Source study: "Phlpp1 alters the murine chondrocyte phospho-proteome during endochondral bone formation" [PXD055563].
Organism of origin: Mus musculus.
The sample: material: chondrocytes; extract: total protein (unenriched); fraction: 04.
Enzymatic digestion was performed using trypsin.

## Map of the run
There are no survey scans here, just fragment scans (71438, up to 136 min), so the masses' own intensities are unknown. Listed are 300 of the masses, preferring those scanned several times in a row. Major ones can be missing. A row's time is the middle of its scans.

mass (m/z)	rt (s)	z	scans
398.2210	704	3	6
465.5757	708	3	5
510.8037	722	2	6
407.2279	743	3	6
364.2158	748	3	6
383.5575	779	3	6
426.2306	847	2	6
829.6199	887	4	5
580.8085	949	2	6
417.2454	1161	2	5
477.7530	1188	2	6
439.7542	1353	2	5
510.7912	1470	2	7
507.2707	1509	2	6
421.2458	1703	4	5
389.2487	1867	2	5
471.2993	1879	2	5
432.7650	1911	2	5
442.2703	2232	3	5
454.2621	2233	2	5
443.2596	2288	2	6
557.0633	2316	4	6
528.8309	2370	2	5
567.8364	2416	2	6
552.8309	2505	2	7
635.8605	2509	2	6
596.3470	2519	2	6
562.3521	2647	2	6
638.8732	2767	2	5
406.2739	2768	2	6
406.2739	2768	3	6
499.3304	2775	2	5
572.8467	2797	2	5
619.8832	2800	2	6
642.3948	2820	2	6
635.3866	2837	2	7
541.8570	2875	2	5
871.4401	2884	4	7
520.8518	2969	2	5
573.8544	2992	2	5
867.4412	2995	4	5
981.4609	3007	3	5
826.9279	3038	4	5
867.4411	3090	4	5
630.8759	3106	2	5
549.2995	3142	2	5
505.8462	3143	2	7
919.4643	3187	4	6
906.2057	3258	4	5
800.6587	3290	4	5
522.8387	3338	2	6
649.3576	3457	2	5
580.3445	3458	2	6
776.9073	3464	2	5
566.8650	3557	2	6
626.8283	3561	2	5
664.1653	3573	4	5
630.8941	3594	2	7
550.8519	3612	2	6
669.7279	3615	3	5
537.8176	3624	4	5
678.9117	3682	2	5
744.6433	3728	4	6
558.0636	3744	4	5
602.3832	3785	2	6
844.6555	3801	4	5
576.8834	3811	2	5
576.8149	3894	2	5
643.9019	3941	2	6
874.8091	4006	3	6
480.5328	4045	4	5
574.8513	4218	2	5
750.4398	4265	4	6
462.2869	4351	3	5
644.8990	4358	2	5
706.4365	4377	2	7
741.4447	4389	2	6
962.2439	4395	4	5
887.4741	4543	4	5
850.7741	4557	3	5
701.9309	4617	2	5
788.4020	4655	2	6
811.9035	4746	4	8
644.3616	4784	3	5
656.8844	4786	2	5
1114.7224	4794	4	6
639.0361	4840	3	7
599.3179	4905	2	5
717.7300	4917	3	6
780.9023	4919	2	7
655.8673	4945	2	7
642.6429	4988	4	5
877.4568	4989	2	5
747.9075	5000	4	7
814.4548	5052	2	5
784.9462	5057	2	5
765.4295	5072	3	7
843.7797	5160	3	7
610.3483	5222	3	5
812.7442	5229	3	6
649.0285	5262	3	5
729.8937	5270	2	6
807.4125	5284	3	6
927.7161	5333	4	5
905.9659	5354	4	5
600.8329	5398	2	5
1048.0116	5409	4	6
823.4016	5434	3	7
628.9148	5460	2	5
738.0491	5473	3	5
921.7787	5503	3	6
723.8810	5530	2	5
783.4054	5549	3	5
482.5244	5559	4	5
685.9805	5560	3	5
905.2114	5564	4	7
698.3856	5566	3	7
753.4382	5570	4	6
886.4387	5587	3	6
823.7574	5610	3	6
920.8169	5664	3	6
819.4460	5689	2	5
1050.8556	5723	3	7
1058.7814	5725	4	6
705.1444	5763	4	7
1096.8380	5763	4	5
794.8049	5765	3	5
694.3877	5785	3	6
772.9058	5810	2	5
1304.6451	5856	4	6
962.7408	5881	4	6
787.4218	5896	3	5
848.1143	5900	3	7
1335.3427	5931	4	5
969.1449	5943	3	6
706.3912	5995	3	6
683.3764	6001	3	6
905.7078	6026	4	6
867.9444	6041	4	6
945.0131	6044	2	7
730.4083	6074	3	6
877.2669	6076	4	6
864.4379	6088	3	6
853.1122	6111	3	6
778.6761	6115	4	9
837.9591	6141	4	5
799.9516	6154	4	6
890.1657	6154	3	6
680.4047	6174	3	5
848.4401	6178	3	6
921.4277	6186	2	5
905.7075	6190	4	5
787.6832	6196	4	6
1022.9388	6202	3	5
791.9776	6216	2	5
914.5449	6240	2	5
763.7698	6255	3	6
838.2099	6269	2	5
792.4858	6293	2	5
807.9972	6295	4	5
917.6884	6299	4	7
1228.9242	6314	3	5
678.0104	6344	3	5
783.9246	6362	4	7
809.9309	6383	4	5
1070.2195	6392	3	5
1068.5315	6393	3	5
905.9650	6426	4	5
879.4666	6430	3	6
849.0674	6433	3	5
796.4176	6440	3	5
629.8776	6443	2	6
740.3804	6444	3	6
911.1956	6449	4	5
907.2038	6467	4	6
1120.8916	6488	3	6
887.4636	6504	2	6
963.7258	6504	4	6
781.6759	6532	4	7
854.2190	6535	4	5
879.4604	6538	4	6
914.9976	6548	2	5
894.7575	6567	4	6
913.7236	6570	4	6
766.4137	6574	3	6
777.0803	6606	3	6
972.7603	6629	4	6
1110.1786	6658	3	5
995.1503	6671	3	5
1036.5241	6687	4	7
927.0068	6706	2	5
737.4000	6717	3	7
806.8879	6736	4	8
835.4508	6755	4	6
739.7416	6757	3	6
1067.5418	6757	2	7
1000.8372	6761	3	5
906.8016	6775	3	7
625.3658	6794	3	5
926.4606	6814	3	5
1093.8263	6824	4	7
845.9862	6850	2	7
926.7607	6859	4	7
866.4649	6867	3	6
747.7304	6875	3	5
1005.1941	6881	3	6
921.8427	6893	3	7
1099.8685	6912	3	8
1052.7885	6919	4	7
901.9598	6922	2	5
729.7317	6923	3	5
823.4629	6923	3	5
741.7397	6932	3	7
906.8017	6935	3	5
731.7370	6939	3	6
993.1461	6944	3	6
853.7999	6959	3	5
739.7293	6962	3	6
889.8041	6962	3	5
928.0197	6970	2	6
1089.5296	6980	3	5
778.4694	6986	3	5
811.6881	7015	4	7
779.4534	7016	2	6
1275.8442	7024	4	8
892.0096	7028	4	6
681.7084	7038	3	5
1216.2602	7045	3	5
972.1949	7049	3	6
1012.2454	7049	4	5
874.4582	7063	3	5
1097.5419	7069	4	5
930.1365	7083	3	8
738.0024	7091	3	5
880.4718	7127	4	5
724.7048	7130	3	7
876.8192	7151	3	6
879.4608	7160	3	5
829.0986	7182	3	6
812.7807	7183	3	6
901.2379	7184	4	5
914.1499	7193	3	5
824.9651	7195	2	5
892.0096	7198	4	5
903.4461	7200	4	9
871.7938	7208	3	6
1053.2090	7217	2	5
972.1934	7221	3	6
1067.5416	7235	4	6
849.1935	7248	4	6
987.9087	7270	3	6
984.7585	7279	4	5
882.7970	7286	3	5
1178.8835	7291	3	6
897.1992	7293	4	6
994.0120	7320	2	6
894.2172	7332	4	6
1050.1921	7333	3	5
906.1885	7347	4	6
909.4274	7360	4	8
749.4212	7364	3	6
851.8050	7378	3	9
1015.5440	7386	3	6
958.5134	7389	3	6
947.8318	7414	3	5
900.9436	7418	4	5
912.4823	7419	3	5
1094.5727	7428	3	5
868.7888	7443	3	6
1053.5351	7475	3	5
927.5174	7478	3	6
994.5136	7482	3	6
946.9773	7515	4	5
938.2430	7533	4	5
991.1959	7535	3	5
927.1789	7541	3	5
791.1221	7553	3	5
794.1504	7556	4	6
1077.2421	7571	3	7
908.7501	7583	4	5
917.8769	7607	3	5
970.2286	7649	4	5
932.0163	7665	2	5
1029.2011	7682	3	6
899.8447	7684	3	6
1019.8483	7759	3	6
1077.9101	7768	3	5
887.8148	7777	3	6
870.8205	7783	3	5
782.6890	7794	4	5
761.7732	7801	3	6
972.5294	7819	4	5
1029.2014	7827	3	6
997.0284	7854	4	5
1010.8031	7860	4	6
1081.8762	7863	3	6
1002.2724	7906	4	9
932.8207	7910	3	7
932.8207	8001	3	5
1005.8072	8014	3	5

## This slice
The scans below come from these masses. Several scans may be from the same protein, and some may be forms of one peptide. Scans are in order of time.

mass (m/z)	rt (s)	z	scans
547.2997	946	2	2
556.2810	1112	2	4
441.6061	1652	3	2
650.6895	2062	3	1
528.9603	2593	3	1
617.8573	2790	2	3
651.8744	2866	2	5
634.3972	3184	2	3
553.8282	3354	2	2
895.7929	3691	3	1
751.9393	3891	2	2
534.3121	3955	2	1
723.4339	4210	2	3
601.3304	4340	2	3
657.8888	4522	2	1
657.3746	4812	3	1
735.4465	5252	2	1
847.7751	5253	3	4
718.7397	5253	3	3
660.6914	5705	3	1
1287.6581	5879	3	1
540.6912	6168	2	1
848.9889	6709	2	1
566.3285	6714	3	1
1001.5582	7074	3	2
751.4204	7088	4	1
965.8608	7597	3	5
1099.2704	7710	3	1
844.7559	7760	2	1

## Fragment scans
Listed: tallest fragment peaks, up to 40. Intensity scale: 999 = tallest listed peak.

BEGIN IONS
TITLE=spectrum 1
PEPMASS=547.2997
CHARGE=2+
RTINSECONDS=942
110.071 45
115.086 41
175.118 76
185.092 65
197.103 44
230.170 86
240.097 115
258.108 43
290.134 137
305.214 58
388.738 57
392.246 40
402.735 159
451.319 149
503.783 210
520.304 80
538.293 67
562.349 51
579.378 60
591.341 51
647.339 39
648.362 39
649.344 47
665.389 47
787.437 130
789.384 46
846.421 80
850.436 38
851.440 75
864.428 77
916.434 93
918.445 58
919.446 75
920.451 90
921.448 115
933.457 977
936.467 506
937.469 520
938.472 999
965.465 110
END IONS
Candidate sequences:
1. (tmtpro)-SQAGRPSS (confidence 90%)
Annotation: y3 at 290.134, whole tag at 305.214, b1 at 392.246, b5++ at 402.735, b2 at 520.304, precursor-H2O++ at 538.293, b3 at 591.341, b4 at 648.362, b5-NH3 at 787.437

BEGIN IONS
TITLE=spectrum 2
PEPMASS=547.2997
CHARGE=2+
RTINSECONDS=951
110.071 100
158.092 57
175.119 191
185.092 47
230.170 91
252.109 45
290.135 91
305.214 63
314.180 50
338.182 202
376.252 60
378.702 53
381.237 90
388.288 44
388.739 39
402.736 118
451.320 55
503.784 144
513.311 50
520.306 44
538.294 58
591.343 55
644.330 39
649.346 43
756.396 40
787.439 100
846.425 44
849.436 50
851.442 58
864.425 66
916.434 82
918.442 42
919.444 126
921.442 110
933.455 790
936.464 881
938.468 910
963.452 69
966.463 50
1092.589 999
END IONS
Same precursor as scan 1 and at about the same time. Shared peaks include scan 1's b2, b3, b5++ and y3.
Candidate sequences:
1. (tmtpro)-SQAGRPSS (confidence 85%)
2. anything else (confidence 15%)
Annotation: y3 at 290.135, whole tag at 305.214, b5++ at 402.736, b2 at 520.306, precursor-H2O++ at 538.294, b3 at 591.343, b5-NH3 at 787.439

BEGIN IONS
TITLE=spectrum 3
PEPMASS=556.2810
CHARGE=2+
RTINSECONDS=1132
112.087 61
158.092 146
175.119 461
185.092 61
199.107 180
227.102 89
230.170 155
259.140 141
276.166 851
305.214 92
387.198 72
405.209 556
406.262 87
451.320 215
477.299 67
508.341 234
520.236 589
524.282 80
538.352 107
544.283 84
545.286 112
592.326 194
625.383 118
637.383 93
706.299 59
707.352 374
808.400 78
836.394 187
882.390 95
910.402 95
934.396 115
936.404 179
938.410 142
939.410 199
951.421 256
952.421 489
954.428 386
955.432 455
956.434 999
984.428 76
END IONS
Candidate sequences:
1. (tmtpro)-TADDETR (confidence 99%)
Annotation: immonium R-NH3 at 112.087, y1-NH3 at 158.092, y1 at 175.119, y2-NH3 at 259.140, y2 at 276.166, whole tag at 305.214, y3-H2O at 387.198, y3 at 405.209, b1 at 406.262, b2 at 477.299, y4 at 520.236, b3 at 592.326, y6 at 706.299, b4 at 707.352, a5 at 808.400, b5 at 836.394

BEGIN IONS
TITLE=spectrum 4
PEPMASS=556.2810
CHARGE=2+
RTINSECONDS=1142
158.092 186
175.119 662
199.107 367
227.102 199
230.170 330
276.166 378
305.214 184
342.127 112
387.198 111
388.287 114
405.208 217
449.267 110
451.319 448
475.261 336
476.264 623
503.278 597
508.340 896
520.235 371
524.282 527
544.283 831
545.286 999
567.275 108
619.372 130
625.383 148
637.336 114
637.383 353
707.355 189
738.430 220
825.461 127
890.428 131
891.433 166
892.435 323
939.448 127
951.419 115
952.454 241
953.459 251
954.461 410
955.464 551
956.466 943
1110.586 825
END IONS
Same precursor as scan 3 and at about the same time. The peaks in common include scan 3's b4, y1, y2, y3 and y4.
Candidate sequences:
1. (tmtpro)-TADDETR (confidence 98%)
Annotation: y1-NH3 at 158.092, y1 at 175.119, y2 at 276.166, whole tag at 305.214, y3-H2O at 387.198, y3 at 405.208, y4 at 520.235, b4 at 707.355

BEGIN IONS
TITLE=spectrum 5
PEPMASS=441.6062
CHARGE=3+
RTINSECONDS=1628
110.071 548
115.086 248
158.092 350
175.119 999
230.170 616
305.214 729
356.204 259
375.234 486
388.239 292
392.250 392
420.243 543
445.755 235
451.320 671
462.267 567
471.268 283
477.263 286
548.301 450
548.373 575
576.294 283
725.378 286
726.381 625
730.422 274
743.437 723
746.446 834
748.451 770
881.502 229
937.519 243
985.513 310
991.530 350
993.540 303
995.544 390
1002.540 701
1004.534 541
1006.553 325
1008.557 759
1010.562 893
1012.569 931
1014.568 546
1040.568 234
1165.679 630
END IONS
Candidate sequences:
1. (tmtpro)-DGAARPK(tmtpro) (confidence 90%)
Annotation: whole tag at 305.214, a1 at 392.250, b1 at 420.243, y1 at 451.320, b2 at 477.263, b3 at 548.301, y2 at 548.373

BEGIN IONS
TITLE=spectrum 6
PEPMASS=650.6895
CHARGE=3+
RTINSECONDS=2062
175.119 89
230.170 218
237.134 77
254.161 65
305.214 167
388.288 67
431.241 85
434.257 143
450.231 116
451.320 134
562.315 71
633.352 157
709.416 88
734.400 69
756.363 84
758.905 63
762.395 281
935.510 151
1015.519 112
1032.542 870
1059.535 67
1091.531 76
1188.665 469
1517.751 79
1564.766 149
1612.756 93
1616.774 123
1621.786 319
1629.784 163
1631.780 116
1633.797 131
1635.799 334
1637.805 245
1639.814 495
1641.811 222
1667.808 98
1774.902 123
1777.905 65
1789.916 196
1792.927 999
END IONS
Candidate sequences:
1. (tmtpro)-EAGAEPRPESGNK(tmtpro) (confidence 99%)
Annotation: whole tag at 305.214, b1 at 434.257, y1 at 451.320, b3 at 562.315, b4 at 633.352, y4 at 709.416, a5 at 734.400, y12++ at 758.905, b5 at 762.395, y6 at 935.510, y8 at 1188.665

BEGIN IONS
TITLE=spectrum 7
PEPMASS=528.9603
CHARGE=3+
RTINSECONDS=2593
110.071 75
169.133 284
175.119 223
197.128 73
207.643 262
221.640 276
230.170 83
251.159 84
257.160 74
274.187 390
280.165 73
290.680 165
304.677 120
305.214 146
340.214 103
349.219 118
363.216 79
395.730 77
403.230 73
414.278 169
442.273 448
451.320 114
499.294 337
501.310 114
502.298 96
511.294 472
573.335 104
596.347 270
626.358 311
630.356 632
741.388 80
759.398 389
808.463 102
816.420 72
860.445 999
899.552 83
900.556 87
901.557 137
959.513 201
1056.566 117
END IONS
Candidate sequences:
1. (tmtpro)-HSPVTEGAVEVR (confidence 99%)
Annotation: immonium H at 110.071, int(PV-CO) at 169.133, y1 at 175.119, int(PV) at 197.128, b1++ at 221.640, y2-NH3 at 257.160, y2 at 274.187, b3-H2O++ at 304.677, whole tag at 305.214, b4++ at 363.216, y3 at 403.230, a1 at 414.278, b1 at 442.273, a2 at 501.310, y4 at 502.298, b2-H2O at 511.294, y5 at 573.335, b3 at 626.358, y6 at 630.356, y7-H2O at 741.388, y7 at 759.398, b5-H2O at 808.463, y8 at 860.445, y9 at 959.513, y10 at 1056.566

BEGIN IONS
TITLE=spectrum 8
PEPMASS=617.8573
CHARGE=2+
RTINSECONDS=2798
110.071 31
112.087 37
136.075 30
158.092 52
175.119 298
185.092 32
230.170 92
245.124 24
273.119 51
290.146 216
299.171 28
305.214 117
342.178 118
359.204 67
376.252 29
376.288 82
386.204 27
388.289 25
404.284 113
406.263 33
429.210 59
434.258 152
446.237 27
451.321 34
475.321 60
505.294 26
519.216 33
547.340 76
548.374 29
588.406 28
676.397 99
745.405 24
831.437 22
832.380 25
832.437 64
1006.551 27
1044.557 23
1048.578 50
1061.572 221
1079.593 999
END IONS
Candidate sequences:
1. (tmtpro)-VSGAGLSPSR (confidence 99%)
Annotation: immonium R-NH3 at 112.087, y1-NH3 at 158.092, y1 at 175.119, y2-NH3 at 245.124, int(SGAG) at 273.119, int(GAGL) at 299.171, whole tag at 305.214, y3-NH3 at 342.178, y3 at 359.204, a1 at 376.288, b1 at 404.284, y4-NH3 at 429.210, y4 at 446.237, b5 at 676.397, y9 at 831.437

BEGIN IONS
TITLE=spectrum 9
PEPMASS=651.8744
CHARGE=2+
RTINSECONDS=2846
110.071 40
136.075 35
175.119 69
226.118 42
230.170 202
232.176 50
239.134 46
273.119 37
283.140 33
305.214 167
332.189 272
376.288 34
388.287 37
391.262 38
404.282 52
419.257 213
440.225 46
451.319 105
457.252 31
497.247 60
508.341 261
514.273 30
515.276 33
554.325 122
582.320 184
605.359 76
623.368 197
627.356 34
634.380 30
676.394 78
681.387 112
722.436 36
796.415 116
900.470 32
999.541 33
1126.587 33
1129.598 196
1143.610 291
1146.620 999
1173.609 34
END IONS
Candidate sequences:
1. (tmtpro)-VSNALGPQGR (confidence 90%)
Annotation: y1 at 175.119, whole tag at 305.214, a1 at 376.288, b1 at 404.282, y4-NH3 at 440.225, y4 at 457.252, y5-NH3 at 497.247, y5 at 514.273, b3 at 605.359, y6 at 627.356, b4 at 676.394

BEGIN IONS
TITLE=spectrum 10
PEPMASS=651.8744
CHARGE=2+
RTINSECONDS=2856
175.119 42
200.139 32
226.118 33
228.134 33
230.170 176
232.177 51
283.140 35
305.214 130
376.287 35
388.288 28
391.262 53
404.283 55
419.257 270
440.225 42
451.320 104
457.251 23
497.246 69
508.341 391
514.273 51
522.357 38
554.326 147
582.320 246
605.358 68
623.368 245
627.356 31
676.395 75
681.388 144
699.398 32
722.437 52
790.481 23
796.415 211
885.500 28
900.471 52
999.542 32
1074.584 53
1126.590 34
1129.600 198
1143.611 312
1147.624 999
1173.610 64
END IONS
The same precursor as scan 9 and at about the same time. The peaks in common include scan 9's b1, b3, b4, y1, y4, y5 and y6.
Candidate sequences:
1. (tmtpro)-VSNALGPQGR (confidence 90%)
Annotation: y1 at 175.119, whole tag at 305.214, a1 at 376.287, b1 at 404.283, y4-NH3 at 440.225, y4 at 457.251, y5-NH3 at 497.246, y5 at 514.273, b3 at 605.358, y6 at 627.356, b4 at 676.395

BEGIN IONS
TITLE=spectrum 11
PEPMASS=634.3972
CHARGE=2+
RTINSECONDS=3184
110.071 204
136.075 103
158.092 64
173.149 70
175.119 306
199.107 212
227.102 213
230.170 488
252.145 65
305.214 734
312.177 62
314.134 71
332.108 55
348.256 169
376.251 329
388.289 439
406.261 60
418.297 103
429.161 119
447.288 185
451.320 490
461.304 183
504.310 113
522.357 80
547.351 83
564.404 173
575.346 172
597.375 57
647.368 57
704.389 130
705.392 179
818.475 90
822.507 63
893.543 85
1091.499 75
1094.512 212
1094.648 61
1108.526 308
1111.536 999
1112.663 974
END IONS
Candidate sequences:
1. (tmtpro)-AAGAELK(tmtpro) (confidence 99%)
Annotation: whole tag at 305.214, a1 at 348.256, b1 at 376.251, b2 at 447.288, y1 at 451.320, b3 at 504.310, a4 at 547.351, y2 at 564.404, b4 at 575.346, b5 at 704.389

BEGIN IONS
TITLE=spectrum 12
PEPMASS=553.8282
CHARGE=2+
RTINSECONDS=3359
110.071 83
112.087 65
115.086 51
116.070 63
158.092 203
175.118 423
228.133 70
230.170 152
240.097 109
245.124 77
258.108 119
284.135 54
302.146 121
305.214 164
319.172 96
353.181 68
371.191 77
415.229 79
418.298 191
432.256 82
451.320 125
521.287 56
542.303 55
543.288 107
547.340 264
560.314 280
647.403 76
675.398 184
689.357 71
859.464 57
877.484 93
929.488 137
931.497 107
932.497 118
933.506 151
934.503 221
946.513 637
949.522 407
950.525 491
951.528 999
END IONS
Candidate sequences:
1. (tmtpro)-LEQLGSR (confidence 98%)
Annotation: immonium R-NH3 at 112.087, y1-NH3 at 158.092, y1 at 175.118, y2-NH3 at 245.124, y3-NH3 at 302.146, whole tag at 305.214, y3 at 319.172, int(EQL-H2O) at 353.181, int(EQL) at 371.191, y4-NH3 at 415.229, b1 at 418.298, y4 at 432.256, y5-H2O at 542.303, y5-NH3 at 543.288, b2 at 547.340, y5 at 560.314, a3 at 647.403, b3 at 675.398, y6 at 689.357

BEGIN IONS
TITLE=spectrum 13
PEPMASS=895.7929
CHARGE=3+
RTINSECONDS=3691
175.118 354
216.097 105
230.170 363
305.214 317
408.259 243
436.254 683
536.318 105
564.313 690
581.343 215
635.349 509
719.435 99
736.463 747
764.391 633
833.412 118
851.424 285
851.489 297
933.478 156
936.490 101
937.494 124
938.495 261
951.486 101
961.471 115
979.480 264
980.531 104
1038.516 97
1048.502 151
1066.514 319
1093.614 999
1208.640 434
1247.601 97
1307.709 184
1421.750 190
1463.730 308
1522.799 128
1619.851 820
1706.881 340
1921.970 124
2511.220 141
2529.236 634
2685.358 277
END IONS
Candidate sequences:
1. (tmtpro)-MQAESQSPTNVDLEDK(tmtpro)ER (confidence 99%)
Annotation: y1 at 175.118, int(SQ) at 216.097, whole tag at 305.214, a1 at 408.259, b1 at 436.254, a2 at 536.318, b2 at 564.313, b3 at 635.349, y3-NH3 at 719.435, y3 at 736.463, b4 at 764.391, b5-H2O at 833.412, b5 at 851.424, y4 at 851.489, a6 at 951.486, b6-H2O at 961.471, b6 at 979.480, y5 at 980.531, a7 at 1038.516, b7-H2O at 1048.502, b7 at 1066.514, y6 at 1093.614, y7 at 1208.640, y8 at 1307.709, y9 at 1421.750, y10 at 1522.799, y11 at 1619.851, y12 at 1706.881, y14 at 1921.970, precursor at 2685.358

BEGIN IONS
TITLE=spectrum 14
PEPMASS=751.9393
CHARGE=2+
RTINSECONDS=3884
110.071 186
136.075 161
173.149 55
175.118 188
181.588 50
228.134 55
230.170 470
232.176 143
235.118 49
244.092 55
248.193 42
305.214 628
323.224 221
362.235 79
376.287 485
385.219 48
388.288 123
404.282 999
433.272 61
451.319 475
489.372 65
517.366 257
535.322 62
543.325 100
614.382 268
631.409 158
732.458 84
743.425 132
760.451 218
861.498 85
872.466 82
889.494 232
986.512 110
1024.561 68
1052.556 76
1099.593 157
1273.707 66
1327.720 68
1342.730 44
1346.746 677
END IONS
Candidate sequences:
1. (tmtpro)-VINEEYK(tmtpro) (confidence 99%)
Annotation: immonium Y at 136.075, int(IN) at 228.134, int(NE) at 244.092, whole tag at 305.214, a1 at 376.287, b1 at 404.282, y1 at 451.319, a2 at 489.372, b2 at 517.366, y2 at 614.382, b3 at 631.409, a4 at 732.458, y3 at 743.425, b4 at 760.451, a5 at 861.498, y4 at 872.466, b5 at 889.494, y5 at 986.512, a6 at 1024.561, b6 at 1052.556, y6 at 1099.593

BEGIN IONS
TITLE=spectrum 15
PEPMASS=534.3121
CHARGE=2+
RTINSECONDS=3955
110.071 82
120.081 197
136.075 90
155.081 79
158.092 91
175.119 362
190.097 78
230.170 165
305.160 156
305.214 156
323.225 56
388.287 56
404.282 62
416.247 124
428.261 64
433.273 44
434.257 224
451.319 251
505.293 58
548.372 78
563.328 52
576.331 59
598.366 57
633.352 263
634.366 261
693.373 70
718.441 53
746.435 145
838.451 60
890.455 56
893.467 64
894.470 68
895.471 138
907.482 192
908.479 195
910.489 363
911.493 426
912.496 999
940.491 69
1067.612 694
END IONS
Candidate sequences:
1. (tmtpro)-EAAGLFR (confidence 99%)
Annotation: immonium F at 120.081, y1-NH3 at 158.092, y1 at 175.119, y2-NH3 at 305.160, whole tag at 305.214, b1 at 434.257, b2 at 505.293, y5 at 563.328, b3 at 576.331, b4 at 633.352, y6 at 634.366, a5 at 718.441, b5 at 746.435, precursor at 1067.612

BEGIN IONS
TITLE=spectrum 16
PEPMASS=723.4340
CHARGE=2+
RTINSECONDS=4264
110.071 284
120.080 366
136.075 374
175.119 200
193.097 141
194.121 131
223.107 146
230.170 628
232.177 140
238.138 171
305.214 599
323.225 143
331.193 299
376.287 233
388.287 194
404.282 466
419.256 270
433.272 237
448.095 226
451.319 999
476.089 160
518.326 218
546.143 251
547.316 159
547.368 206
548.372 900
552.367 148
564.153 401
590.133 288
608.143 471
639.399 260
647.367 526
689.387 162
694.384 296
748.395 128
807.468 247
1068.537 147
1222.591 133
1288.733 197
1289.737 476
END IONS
Candidate sequences:
1. (tmtpro)-QNFLSTK(tmtpro) (confidence 99%)
Annotation: immonium F at 120.080, whole tag at 305.214, b1 at 433.272, y1 at 451.319, b2 at 547.316, y2 at 552.367, y3 at 639.399, b3 at 694.384, b4 at 807.468

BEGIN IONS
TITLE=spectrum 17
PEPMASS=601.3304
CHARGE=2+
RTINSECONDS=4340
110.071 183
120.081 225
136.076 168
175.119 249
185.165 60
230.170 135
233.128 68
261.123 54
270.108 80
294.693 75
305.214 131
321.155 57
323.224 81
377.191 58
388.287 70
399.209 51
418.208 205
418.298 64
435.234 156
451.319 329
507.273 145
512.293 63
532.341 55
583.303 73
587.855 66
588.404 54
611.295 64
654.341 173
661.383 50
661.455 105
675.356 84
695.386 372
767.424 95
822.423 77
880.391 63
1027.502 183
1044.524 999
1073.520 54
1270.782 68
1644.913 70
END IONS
Candidate sequences:
1. (tmtpro)-SDFIPYR (confidence 95%)
Annotation: immonium F at 120.081, immonium Y at 136.076, y1 at 175.119, whole tag at 305.214, y2-NH3 at 321.155, y3-NH3 at 418.208, y3 at 435.234, b2 at 507.273, b3 at 654.341, y5 at 695.386, b4 at 767.424

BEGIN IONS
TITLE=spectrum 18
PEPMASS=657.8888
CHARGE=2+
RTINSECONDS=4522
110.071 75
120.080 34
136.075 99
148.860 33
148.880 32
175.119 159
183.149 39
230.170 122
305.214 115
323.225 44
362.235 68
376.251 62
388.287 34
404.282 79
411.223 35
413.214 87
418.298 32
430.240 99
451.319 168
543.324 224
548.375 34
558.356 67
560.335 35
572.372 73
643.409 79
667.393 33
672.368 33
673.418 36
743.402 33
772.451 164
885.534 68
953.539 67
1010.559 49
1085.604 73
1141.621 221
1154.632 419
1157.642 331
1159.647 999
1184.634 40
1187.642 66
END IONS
Candidate sequences:
1. (tmtpro)-GPLAELPSAR (confidence 99%)
Annotation: y1 at 175.119, whole tag at 305.214, b1 at 362.235, int(PLAE) at 411.223, y4-NH3 at 413.214, y4 at 430.240, y5 at 543.324, b3 at 572.372, b4 at 643.409, y6 at 672.368, y7 at 743.402, b5 at 772.451, b6 at 885.534, y9 at 953.539

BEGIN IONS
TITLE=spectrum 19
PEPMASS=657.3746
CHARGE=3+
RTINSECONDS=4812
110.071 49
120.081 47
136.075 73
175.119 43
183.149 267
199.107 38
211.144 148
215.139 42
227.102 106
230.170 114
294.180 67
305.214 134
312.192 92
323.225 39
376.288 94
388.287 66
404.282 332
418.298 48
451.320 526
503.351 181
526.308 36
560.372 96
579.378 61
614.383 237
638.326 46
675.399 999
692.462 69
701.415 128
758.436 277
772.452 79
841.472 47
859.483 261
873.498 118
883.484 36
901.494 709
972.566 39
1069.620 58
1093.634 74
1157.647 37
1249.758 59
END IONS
Candidate sequences:
1. (tmtpro)-VVGDPEPLTGSYK(tmtpro) (confidence 99%)
Annotation: immonium Y at 136.075, int(PL-CO) at 183.149, int(PE-CO) at 199.107, int(PL) at 211.144, int(LT) at 215.139, int(PE) at 227.102, int(PLT-H2O) at 294.180, whole tag at 305.214, int(PLT) at 312.192, a1 at 376.288, b1 at 404.282, y1 at 451.320, b2 at 503.351, y7-H2O++ at 526.308, b3 at 560.372, y2 at 614.383, b4 at 675.399, y3 at 701.415, y4 at 758.436, b5 at 772.452, y5-H2O at 841.472, y5 at 859.483, a6 at 873.498, b6-H2O at 883.484, b6 at 901.494, y6 at 972.566, y7 at 1069.620

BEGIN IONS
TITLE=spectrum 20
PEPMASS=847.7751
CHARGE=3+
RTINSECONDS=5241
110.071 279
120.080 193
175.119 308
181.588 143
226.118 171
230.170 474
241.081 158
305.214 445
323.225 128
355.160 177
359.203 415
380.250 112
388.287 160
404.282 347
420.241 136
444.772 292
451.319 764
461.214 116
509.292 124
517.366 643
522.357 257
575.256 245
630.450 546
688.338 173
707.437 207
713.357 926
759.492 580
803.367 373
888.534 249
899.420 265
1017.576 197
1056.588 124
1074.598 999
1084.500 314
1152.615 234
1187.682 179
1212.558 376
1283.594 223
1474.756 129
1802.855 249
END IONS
Candidate sequences:
1. (tmtpro)-VLLEEEGLAAGAGQGEPQEPSR (confidence 99%)
Annotation: y1 at 175.119, int(PQ) at 226.118, whole tag at 305.214, int(EPQ) at 355.160, y3 at 359.203, b1 at 404.282, b2 at 517.366, b3 at 630.450, y6 at 713.357, b4 at 759.492, b5 at 888.534, y8 at 899.420, b6 at 1017.576, b7-H2O at 1056.588, b7 at 1074.598, y10 at 1084.500, b8 at 1187.682, y12 at 1212.558, y13 at 1283.594

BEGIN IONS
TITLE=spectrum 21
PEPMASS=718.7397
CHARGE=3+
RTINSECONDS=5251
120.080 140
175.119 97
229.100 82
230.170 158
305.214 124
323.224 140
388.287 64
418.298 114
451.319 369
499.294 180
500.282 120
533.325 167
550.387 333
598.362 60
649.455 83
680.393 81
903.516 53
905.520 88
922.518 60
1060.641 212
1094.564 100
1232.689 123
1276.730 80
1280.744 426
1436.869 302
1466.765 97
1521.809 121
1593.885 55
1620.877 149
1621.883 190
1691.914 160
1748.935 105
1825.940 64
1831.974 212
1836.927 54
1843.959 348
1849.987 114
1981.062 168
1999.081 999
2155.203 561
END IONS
Candidate sequences:
1. (tmtpro)-LDFLEGDQK(tmtpro)PVER (confidence 99%)
Annotation: immonium F at 120.080, y1 at 175.119, whole tag at 305.214, b1 at 418.298, y4 at 500.282, b2 at 533.325, b3 at 680.393, b5 at 922.518, y6 at 1060.641, b7 at 1094.564, y8 at 1232.689, y11 at 1621.883

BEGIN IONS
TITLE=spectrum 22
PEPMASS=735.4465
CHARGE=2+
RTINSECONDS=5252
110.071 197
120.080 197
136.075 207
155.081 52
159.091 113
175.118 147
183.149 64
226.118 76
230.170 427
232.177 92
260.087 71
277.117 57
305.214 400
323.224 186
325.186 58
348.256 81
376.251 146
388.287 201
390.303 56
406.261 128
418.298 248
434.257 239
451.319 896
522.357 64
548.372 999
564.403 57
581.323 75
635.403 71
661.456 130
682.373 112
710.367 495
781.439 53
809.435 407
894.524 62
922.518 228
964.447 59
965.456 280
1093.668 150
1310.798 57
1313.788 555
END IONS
Candidate sequences:
1. (tmtpro)-EFEVLPK(tmtpro) (confidence 99%)
Annotation: immonium F at 120.080, int(FE) at 277.117, whole tag at 305.214, a1 at 406.261, b1 at 434.257, y1 at 451.319, y2 at 548.372, b2 at 581.323, y3 at 661.456, a3 at 682.373, b3 at 710.367, a4 at 781.439, b4 at 809.435, a5 at 894.524, b5 at 922.518

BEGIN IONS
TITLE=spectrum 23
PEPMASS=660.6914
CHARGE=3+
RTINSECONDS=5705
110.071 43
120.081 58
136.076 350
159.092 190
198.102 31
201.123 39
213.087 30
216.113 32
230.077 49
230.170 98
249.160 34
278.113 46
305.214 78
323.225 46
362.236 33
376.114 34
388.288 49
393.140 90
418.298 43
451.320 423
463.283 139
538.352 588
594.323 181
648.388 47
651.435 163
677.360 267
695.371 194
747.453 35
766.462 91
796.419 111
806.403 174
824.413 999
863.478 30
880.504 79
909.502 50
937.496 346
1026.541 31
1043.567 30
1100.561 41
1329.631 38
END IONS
Candidate sequences:
1. (tmtpro)-GTMTEIYNDLSK(tmtpro) (confidence 99%)
Annotation: immonium Y at 136.076, int(LS) at 201.123, int(ND) at 230.077, int(YN) at 278.113, whole tag at 305.214, b1 at 362.236, int(YND) at 393.140, y1 at 451.320, b2 at 463.283, y2 at 538.352, b3 at 594.323, y3 at 651.435, b4-H2O at 677.360, b4 at 695.371, y4 at 766.462, a5 at 796.419, b5-H2O at 806.403, b5 at 824.413, y5-NH3 at 863.478, y5 at 880.504, a6 at 909.502, b6 at 937.496, y6-NH3 at 1026.541, y6 at 1043.567, b7 at 1100.561, b9 at 1329.631

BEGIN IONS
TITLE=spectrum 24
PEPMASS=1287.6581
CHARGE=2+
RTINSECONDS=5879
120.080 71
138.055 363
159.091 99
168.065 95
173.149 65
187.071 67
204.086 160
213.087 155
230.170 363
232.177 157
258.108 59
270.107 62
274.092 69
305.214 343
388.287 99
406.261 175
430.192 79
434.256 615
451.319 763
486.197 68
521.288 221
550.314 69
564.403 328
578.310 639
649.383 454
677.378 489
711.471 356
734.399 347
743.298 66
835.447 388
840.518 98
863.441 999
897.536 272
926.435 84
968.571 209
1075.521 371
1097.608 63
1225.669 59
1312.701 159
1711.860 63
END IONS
Candidate sequences:
1. (tmtpro)-ESGVGEPDWSGAEAGEFLK(tmtpro) selected as M+1 (confidence 99%)
Annotation: immonium F at 120.080, immonium W at 159.091, int(GE) at 187.071, int(PD) at 213.087, int(GAE) at 258.108, whole tag at 305.214, a1 at 406.261, b1 at 434.256, y1 at 451.319, int(PDWS) at 486.197, b2 at 521.288, a3 at 550.314, y2 at 564.403, b3 at 578.310, a4 at 649.383, b4 at 677.378, y3 at 711.471, b5 at 734.399, a6 at 835.447, y4 at 840.518, b6 at 863.441, y5 at 897.536, y6 at 968.571, b8 at 1075.521, y7 at 1097.608, y9 at 1225.669, y10 at 1312.701

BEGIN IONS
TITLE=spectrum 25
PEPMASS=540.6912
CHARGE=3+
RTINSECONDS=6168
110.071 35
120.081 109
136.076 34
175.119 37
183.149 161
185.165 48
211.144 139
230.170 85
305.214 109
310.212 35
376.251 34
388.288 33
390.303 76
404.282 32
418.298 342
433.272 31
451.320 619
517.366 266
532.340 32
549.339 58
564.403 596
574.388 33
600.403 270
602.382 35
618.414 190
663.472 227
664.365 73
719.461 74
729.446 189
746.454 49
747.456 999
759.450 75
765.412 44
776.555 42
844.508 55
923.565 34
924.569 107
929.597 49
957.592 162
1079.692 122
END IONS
Candidate sequences:
1. (tmtpro)-LVTEPLVLK(tmtpro) (confidence 99%)
Annotation: int(PL-CO) at 183.149, int(PL) at 211.144, whole tag at 305.214, int(PLV) at 310.212, a1 at 390.303, b1 at 418.298, y1 at 451.320, b2 at 517.366, y2 at 564.403, b3-H2O at 600.403, b3 at 618.414, y3 at 663.472, a4 at 719.461, b4-H2O at 729.446, b4 at 747.456, y4 at 776.555, b5 at 844.508, a6 at 929.597, b6 at 957.592

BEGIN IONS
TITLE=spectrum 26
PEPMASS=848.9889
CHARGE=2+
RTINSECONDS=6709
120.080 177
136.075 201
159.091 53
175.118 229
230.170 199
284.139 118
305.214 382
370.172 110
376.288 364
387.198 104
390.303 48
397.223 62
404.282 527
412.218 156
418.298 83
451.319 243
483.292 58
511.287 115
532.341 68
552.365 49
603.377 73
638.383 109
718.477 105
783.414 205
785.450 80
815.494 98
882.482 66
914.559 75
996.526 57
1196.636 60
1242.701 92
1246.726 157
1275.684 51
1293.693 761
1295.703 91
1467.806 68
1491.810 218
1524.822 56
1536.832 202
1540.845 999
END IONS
Candidate sequences:
1. (tmtpro)-VPSLNVPWLPDR (confidence 99%)
Annotation: immonium W at 159.091, y1 at 175.118, whole tag at 305.214, y3-NH3 at 370.172, a1 at 376.288, y3 at 387.198, int(PWL) at 397.223, b1 at 404.282, int(PSLN) at 412.218, int(PSLNV) at 511.287, y6 at 783.414, b5 at 815.494, y7 at 882.482, b6 at 914.559, y8 at 996.526, y10 at 1196.636, y11-H2O at 1275.684, y11 at 1293.693

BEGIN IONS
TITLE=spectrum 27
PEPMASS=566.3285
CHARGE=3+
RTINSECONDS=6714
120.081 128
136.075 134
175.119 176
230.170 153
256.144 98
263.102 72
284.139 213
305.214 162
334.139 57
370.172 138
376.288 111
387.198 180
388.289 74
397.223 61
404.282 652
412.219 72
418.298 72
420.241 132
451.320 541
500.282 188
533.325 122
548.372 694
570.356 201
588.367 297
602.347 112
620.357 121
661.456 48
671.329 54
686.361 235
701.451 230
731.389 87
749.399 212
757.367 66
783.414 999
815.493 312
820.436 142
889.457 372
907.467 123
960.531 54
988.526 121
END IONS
Same neutral mass as scan 26, at another charge and at about the same time. Recurring here: that scan's b1, b5, y1, y3 and y6.
Candidate sequences:
1. (tmtpro)-VPSLNVPWLPDR (confidence 99%)
Annotation: y1 at 175.119, int(PW-CO) at 256.144, int(PW) at 284.139, whole tag at 305.214, y3-NH3 at 370.172, a1 at 376.288, y3 at 387.198, int(PWL) at 397.223, b1 at 404.282, int(PSLN) at 412.219, y4 at 500.282, b3-H2O at 570.356, b3 at 588.367, y5 at 686.361, b4 at 701.451, y6 at 783.414, b5 at 815.493

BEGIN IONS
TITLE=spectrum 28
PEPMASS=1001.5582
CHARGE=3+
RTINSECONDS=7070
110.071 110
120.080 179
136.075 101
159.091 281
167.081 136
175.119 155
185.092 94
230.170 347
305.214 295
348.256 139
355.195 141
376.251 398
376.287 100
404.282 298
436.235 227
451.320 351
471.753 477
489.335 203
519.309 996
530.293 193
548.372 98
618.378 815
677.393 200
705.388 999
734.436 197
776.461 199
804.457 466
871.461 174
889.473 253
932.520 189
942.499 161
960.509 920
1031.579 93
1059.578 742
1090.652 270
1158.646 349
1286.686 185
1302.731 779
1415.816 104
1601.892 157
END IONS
Candidate sequences:
1. (tmtpro)-ALEWPSLTAQWLPDVTRPEGK(tmtpro) (confidence 99%)
Annotation: immonium W at 159.091, whole tag at 305.214, a1 at 348.256, b1 at 376.251, y1 at 451.320, b2 at 489.335, b3 at 618.378, y4 at 734.436, a4 at 776.461, b4 at 804.457, y7 at 1090.652, y9 at 1302.731, y10 at 1415.816, y11 at 1601.892

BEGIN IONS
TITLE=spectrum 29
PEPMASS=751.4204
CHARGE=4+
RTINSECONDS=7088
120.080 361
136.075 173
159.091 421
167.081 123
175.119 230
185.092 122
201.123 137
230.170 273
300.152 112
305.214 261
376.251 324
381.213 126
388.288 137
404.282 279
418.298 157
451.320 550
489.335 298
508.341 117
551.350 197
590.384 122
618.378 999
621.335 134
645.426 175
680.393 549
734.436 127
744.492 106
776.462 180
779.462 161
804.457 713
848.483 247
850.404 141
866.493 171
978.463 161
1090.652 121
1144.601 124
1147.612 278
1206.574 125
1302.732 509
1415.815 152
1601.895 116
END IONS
The same neutral mass as scan 28, at another charge and at about the same time. Shared peaks include that scan's b3, b4, y1, y4, y7, y9, y10 and y11.
Candidate sequences:
1. (tmtpro)-ALEWPSLTAQWLPDVTRPEGK(tmtpro) (confidence 99%)
Annotation: immonium W at 159.091, int(PS-H2O) at 167.081, int(PS) at 185.092, int(SL) at 201.123, whole tag at 305.214, b1 at 376.251, y1 at 451.320, b2 at 489.335, y2 at 508.341, a3 at 590.384, b3 at 618.378, y4 at 734.436, a4 at 776.462, b4 at 804.457, y7 at 1090.652, y9 at 1302.732, y10 at 1415.815, y11 at 1601.895

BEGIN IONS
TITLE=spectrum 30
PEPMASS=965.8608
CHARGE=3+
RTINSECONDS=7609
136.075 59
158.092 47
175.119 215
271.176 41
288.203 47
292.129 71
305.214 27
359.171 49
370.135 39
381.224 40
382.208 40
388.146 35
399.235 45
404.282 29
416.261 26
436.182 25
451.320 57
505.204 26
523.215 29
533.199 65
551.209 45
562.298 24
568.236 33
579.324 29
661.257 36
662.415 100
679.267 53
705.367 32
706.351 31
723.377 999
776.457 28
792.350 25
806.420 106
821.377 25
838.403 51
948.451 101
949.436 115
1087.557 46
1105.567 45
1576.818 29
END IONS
Candidate sequences: no reliable match

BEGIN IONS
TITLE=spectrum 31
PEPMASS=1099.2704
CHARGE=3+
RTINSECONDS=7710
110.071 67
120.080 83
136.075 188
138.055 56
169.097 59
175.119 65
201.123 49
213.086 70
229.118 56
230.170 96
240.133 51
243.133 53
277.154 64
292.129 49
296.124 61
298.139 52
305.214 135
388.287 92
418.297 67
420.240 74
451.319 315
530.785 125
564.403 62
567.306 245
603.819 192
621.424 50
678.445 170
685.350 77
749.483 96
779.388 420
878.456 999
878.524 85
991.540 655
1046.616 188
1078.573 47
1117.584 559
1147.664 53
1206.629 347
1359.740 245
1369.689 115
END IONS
Candidate sequences:
1. (tmtpro)-DFPDVLSGAYIIEVIPDTPAEAGGLK(tmtpro) (confidence 99%)
Annotation: immonium F at 120.080, immonium Y at 136.075, int(PA) at 169.097, int(LS) at 201.123, int(PD) at 213.086, int(EV) at 229.118, int(IE) at 243.133, int(YI) at 277.154, int(GAY) at 292.129, int(PAE) at 298.139, whole tag at 305.214, b1 at 420.240, y1 at 451.319, y2 at 564.403, b2 at 567.306, y3 at 621.424, y4 at 678.445, y5 at 749.483, b4 at 779.388, b5 at 878.456, y6 at 878.524, b6 at 991.540, y8 at 1046.616, b7 at 1078.573, b8-H2O at 1117.584, y9 at 1147.664, b9 at 1206.629, y11 at 1359.740, b10 at 1369.689

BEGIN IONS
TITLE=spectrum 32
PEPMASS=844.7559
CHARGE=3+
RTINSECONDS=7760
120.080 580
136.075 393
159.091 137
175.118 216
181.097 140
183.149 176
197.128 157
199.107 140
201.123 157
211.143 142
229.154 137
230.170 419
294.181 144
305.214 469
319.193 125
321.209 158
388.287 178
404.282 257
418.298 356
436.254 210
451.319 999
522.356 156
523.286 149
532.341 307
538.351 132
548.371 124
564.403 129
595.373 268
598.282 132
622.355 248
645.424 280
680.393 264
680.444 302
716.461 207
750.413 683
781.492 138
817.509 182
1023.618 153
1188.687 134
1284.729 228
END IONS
Candidate sequences: no reliable match

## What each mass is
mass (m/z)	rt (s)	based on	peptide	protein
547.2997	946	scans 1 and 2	(tmtpro)-SQAGRPSS	Ankzf1
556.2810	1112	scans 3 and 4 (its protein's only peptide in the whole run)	(tmtpro)-TADDETR	Usp45 (rests on one peptide)
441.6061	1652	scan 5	(tmtpro)-DGAARPK(tmtpro)	Tnks1bp1
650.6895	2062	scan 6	(tmtpro)-EAGAEPRPESGNK(tmtpro)	Alg9
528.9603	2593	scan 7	(tmtpro)-HSPVTEGAVEVR	Loxl4
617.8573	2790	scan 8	(tmtpro)-VSGAGLSPSR	Tnks1bp1
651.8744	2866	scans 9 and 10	(tmtpro)-VSNALGPQGR	Loxl4
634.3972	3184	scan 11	(tmtpro)-AAGAELK(tmtpro)	Tnks1bp1
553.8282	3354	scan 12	(tmtpro)-LEQLGSR	Alg9
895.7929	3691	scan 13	(tmtpro)-MQAESQSPTNVDLEDK(tmtpro)ER	Tnks1bp1
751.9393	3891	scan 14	(tmtpro)-VINEEYK(tmtpro)	Rbbp4 (or a close relative)
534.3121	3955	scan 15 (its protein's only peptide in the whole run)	(tmtpro)-EAAGLFR	Cnot11 (or a close relative) (rests on one peptide)
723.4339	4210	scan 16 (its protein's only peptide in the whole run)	(tmtpro)-QNFLSTK(tmtpro)	Mrpl1 (rests on one peptide)
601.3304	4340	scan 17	(tmtpro)-SDFIPYR	Kif1c
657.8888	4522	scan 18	(tmtpro)-GPLAELPSAR	Tnks1bp1
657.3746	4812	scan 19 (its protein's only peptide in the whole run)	(tmtpro)-VVGDPEPLTGSYK(tmtpro)	Pola2 (rests on one peptide)
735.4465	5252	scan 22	(tmtpro)-EFEVLPK(tmtpro)	Ankzf1
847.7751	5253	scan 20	(tmtpro)-VLLEEEGLAAGAGQGEPQEPSR	Tnks1bp1
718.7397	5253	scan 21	(tmtpro)-LDFLEGDQK(tmtpro)PVER	Ebna1bp2
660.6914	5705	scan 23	(tmtpro)-GTMTEIYNDLSK(tmtpro)	Zmynd8
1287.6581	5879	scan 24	(tmtpro)-ESGVGEPDWSGAEAGEFLK(tmtpro) selected as M+1	Tnks1bp1
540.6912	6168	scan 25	(tmtpro)-LVTEPLVLK(tmtpro)	Kif1c
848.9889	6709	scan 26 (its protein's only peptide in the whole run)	(tmtpro)-VPSLNVPWLPDR	Rpp38 (rests on one peptide)
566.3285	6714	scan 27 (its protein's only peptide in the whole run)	(tmtpro)-VPSLNVPWLPDR	Rpp38 (rests on one peptide)
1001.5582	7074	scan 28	(tmtpro)-ALEWPSLTAQWLPDVTRPEGK(tmtpro)	Rbbp4
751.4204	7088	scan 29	(tmtpro)-ALEWPSLTAQWLPDVTRPEGK(tmtpro)	Rbbp4
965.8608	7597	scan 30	unlabelled	-
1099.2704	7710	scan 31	(tmtpro)-DFPDVLSGAYIIEVIPDTPAEAGGLK(tmtpro)	Htra1
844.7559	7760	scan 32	unlabelled	-

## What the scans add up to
- Scans 1, 2 and 22: 2 peptides of tRNA endonuclease ANKZF1 (Ankzf1, Q80UU1). These scans cover residues 453-459 and 741-748 of its 748 residues.
- Scans 5, 8, 11, 13, 18, 20 and 24: 7 peptides of 182 kDa tankyrase-1-binding protein (Tnks1bp1, P58871). These scans cover residues 70-79, 703-709, 1030-1036, 1057-1074, 1125-1134, 1245-1263 and 1470-1491 of its 1720 residues.
- Scans 6 and 12: 2 peptides of Alpha-1,2-mannosyltransferase ALG9 (Alg9, Q8VDI9). These scans cover residues 30-49 of its 611 residues.
- Scans 7, 9 and 10: 2 peptides of Lysyl oxidase homolog 4 (Loxl4, Q924C6). These scans cover residues 146-155 and 172-183 of its 757 residues.
- Scans 14, 28 and 29: 2 peptides of Histone-binding protein RBBP4 (Rbbp4, Q60972). These scans cover residues 16-22 and 39-59 of its 425 residues. 1 of the peptides could also come from a close relative.
- Scans 17 and 25: 2 peptides of Kinesin-like protein KIF1C (Kif1c, O35071). These scans cover residues 295-301 and 574-582 of its 1100 residues.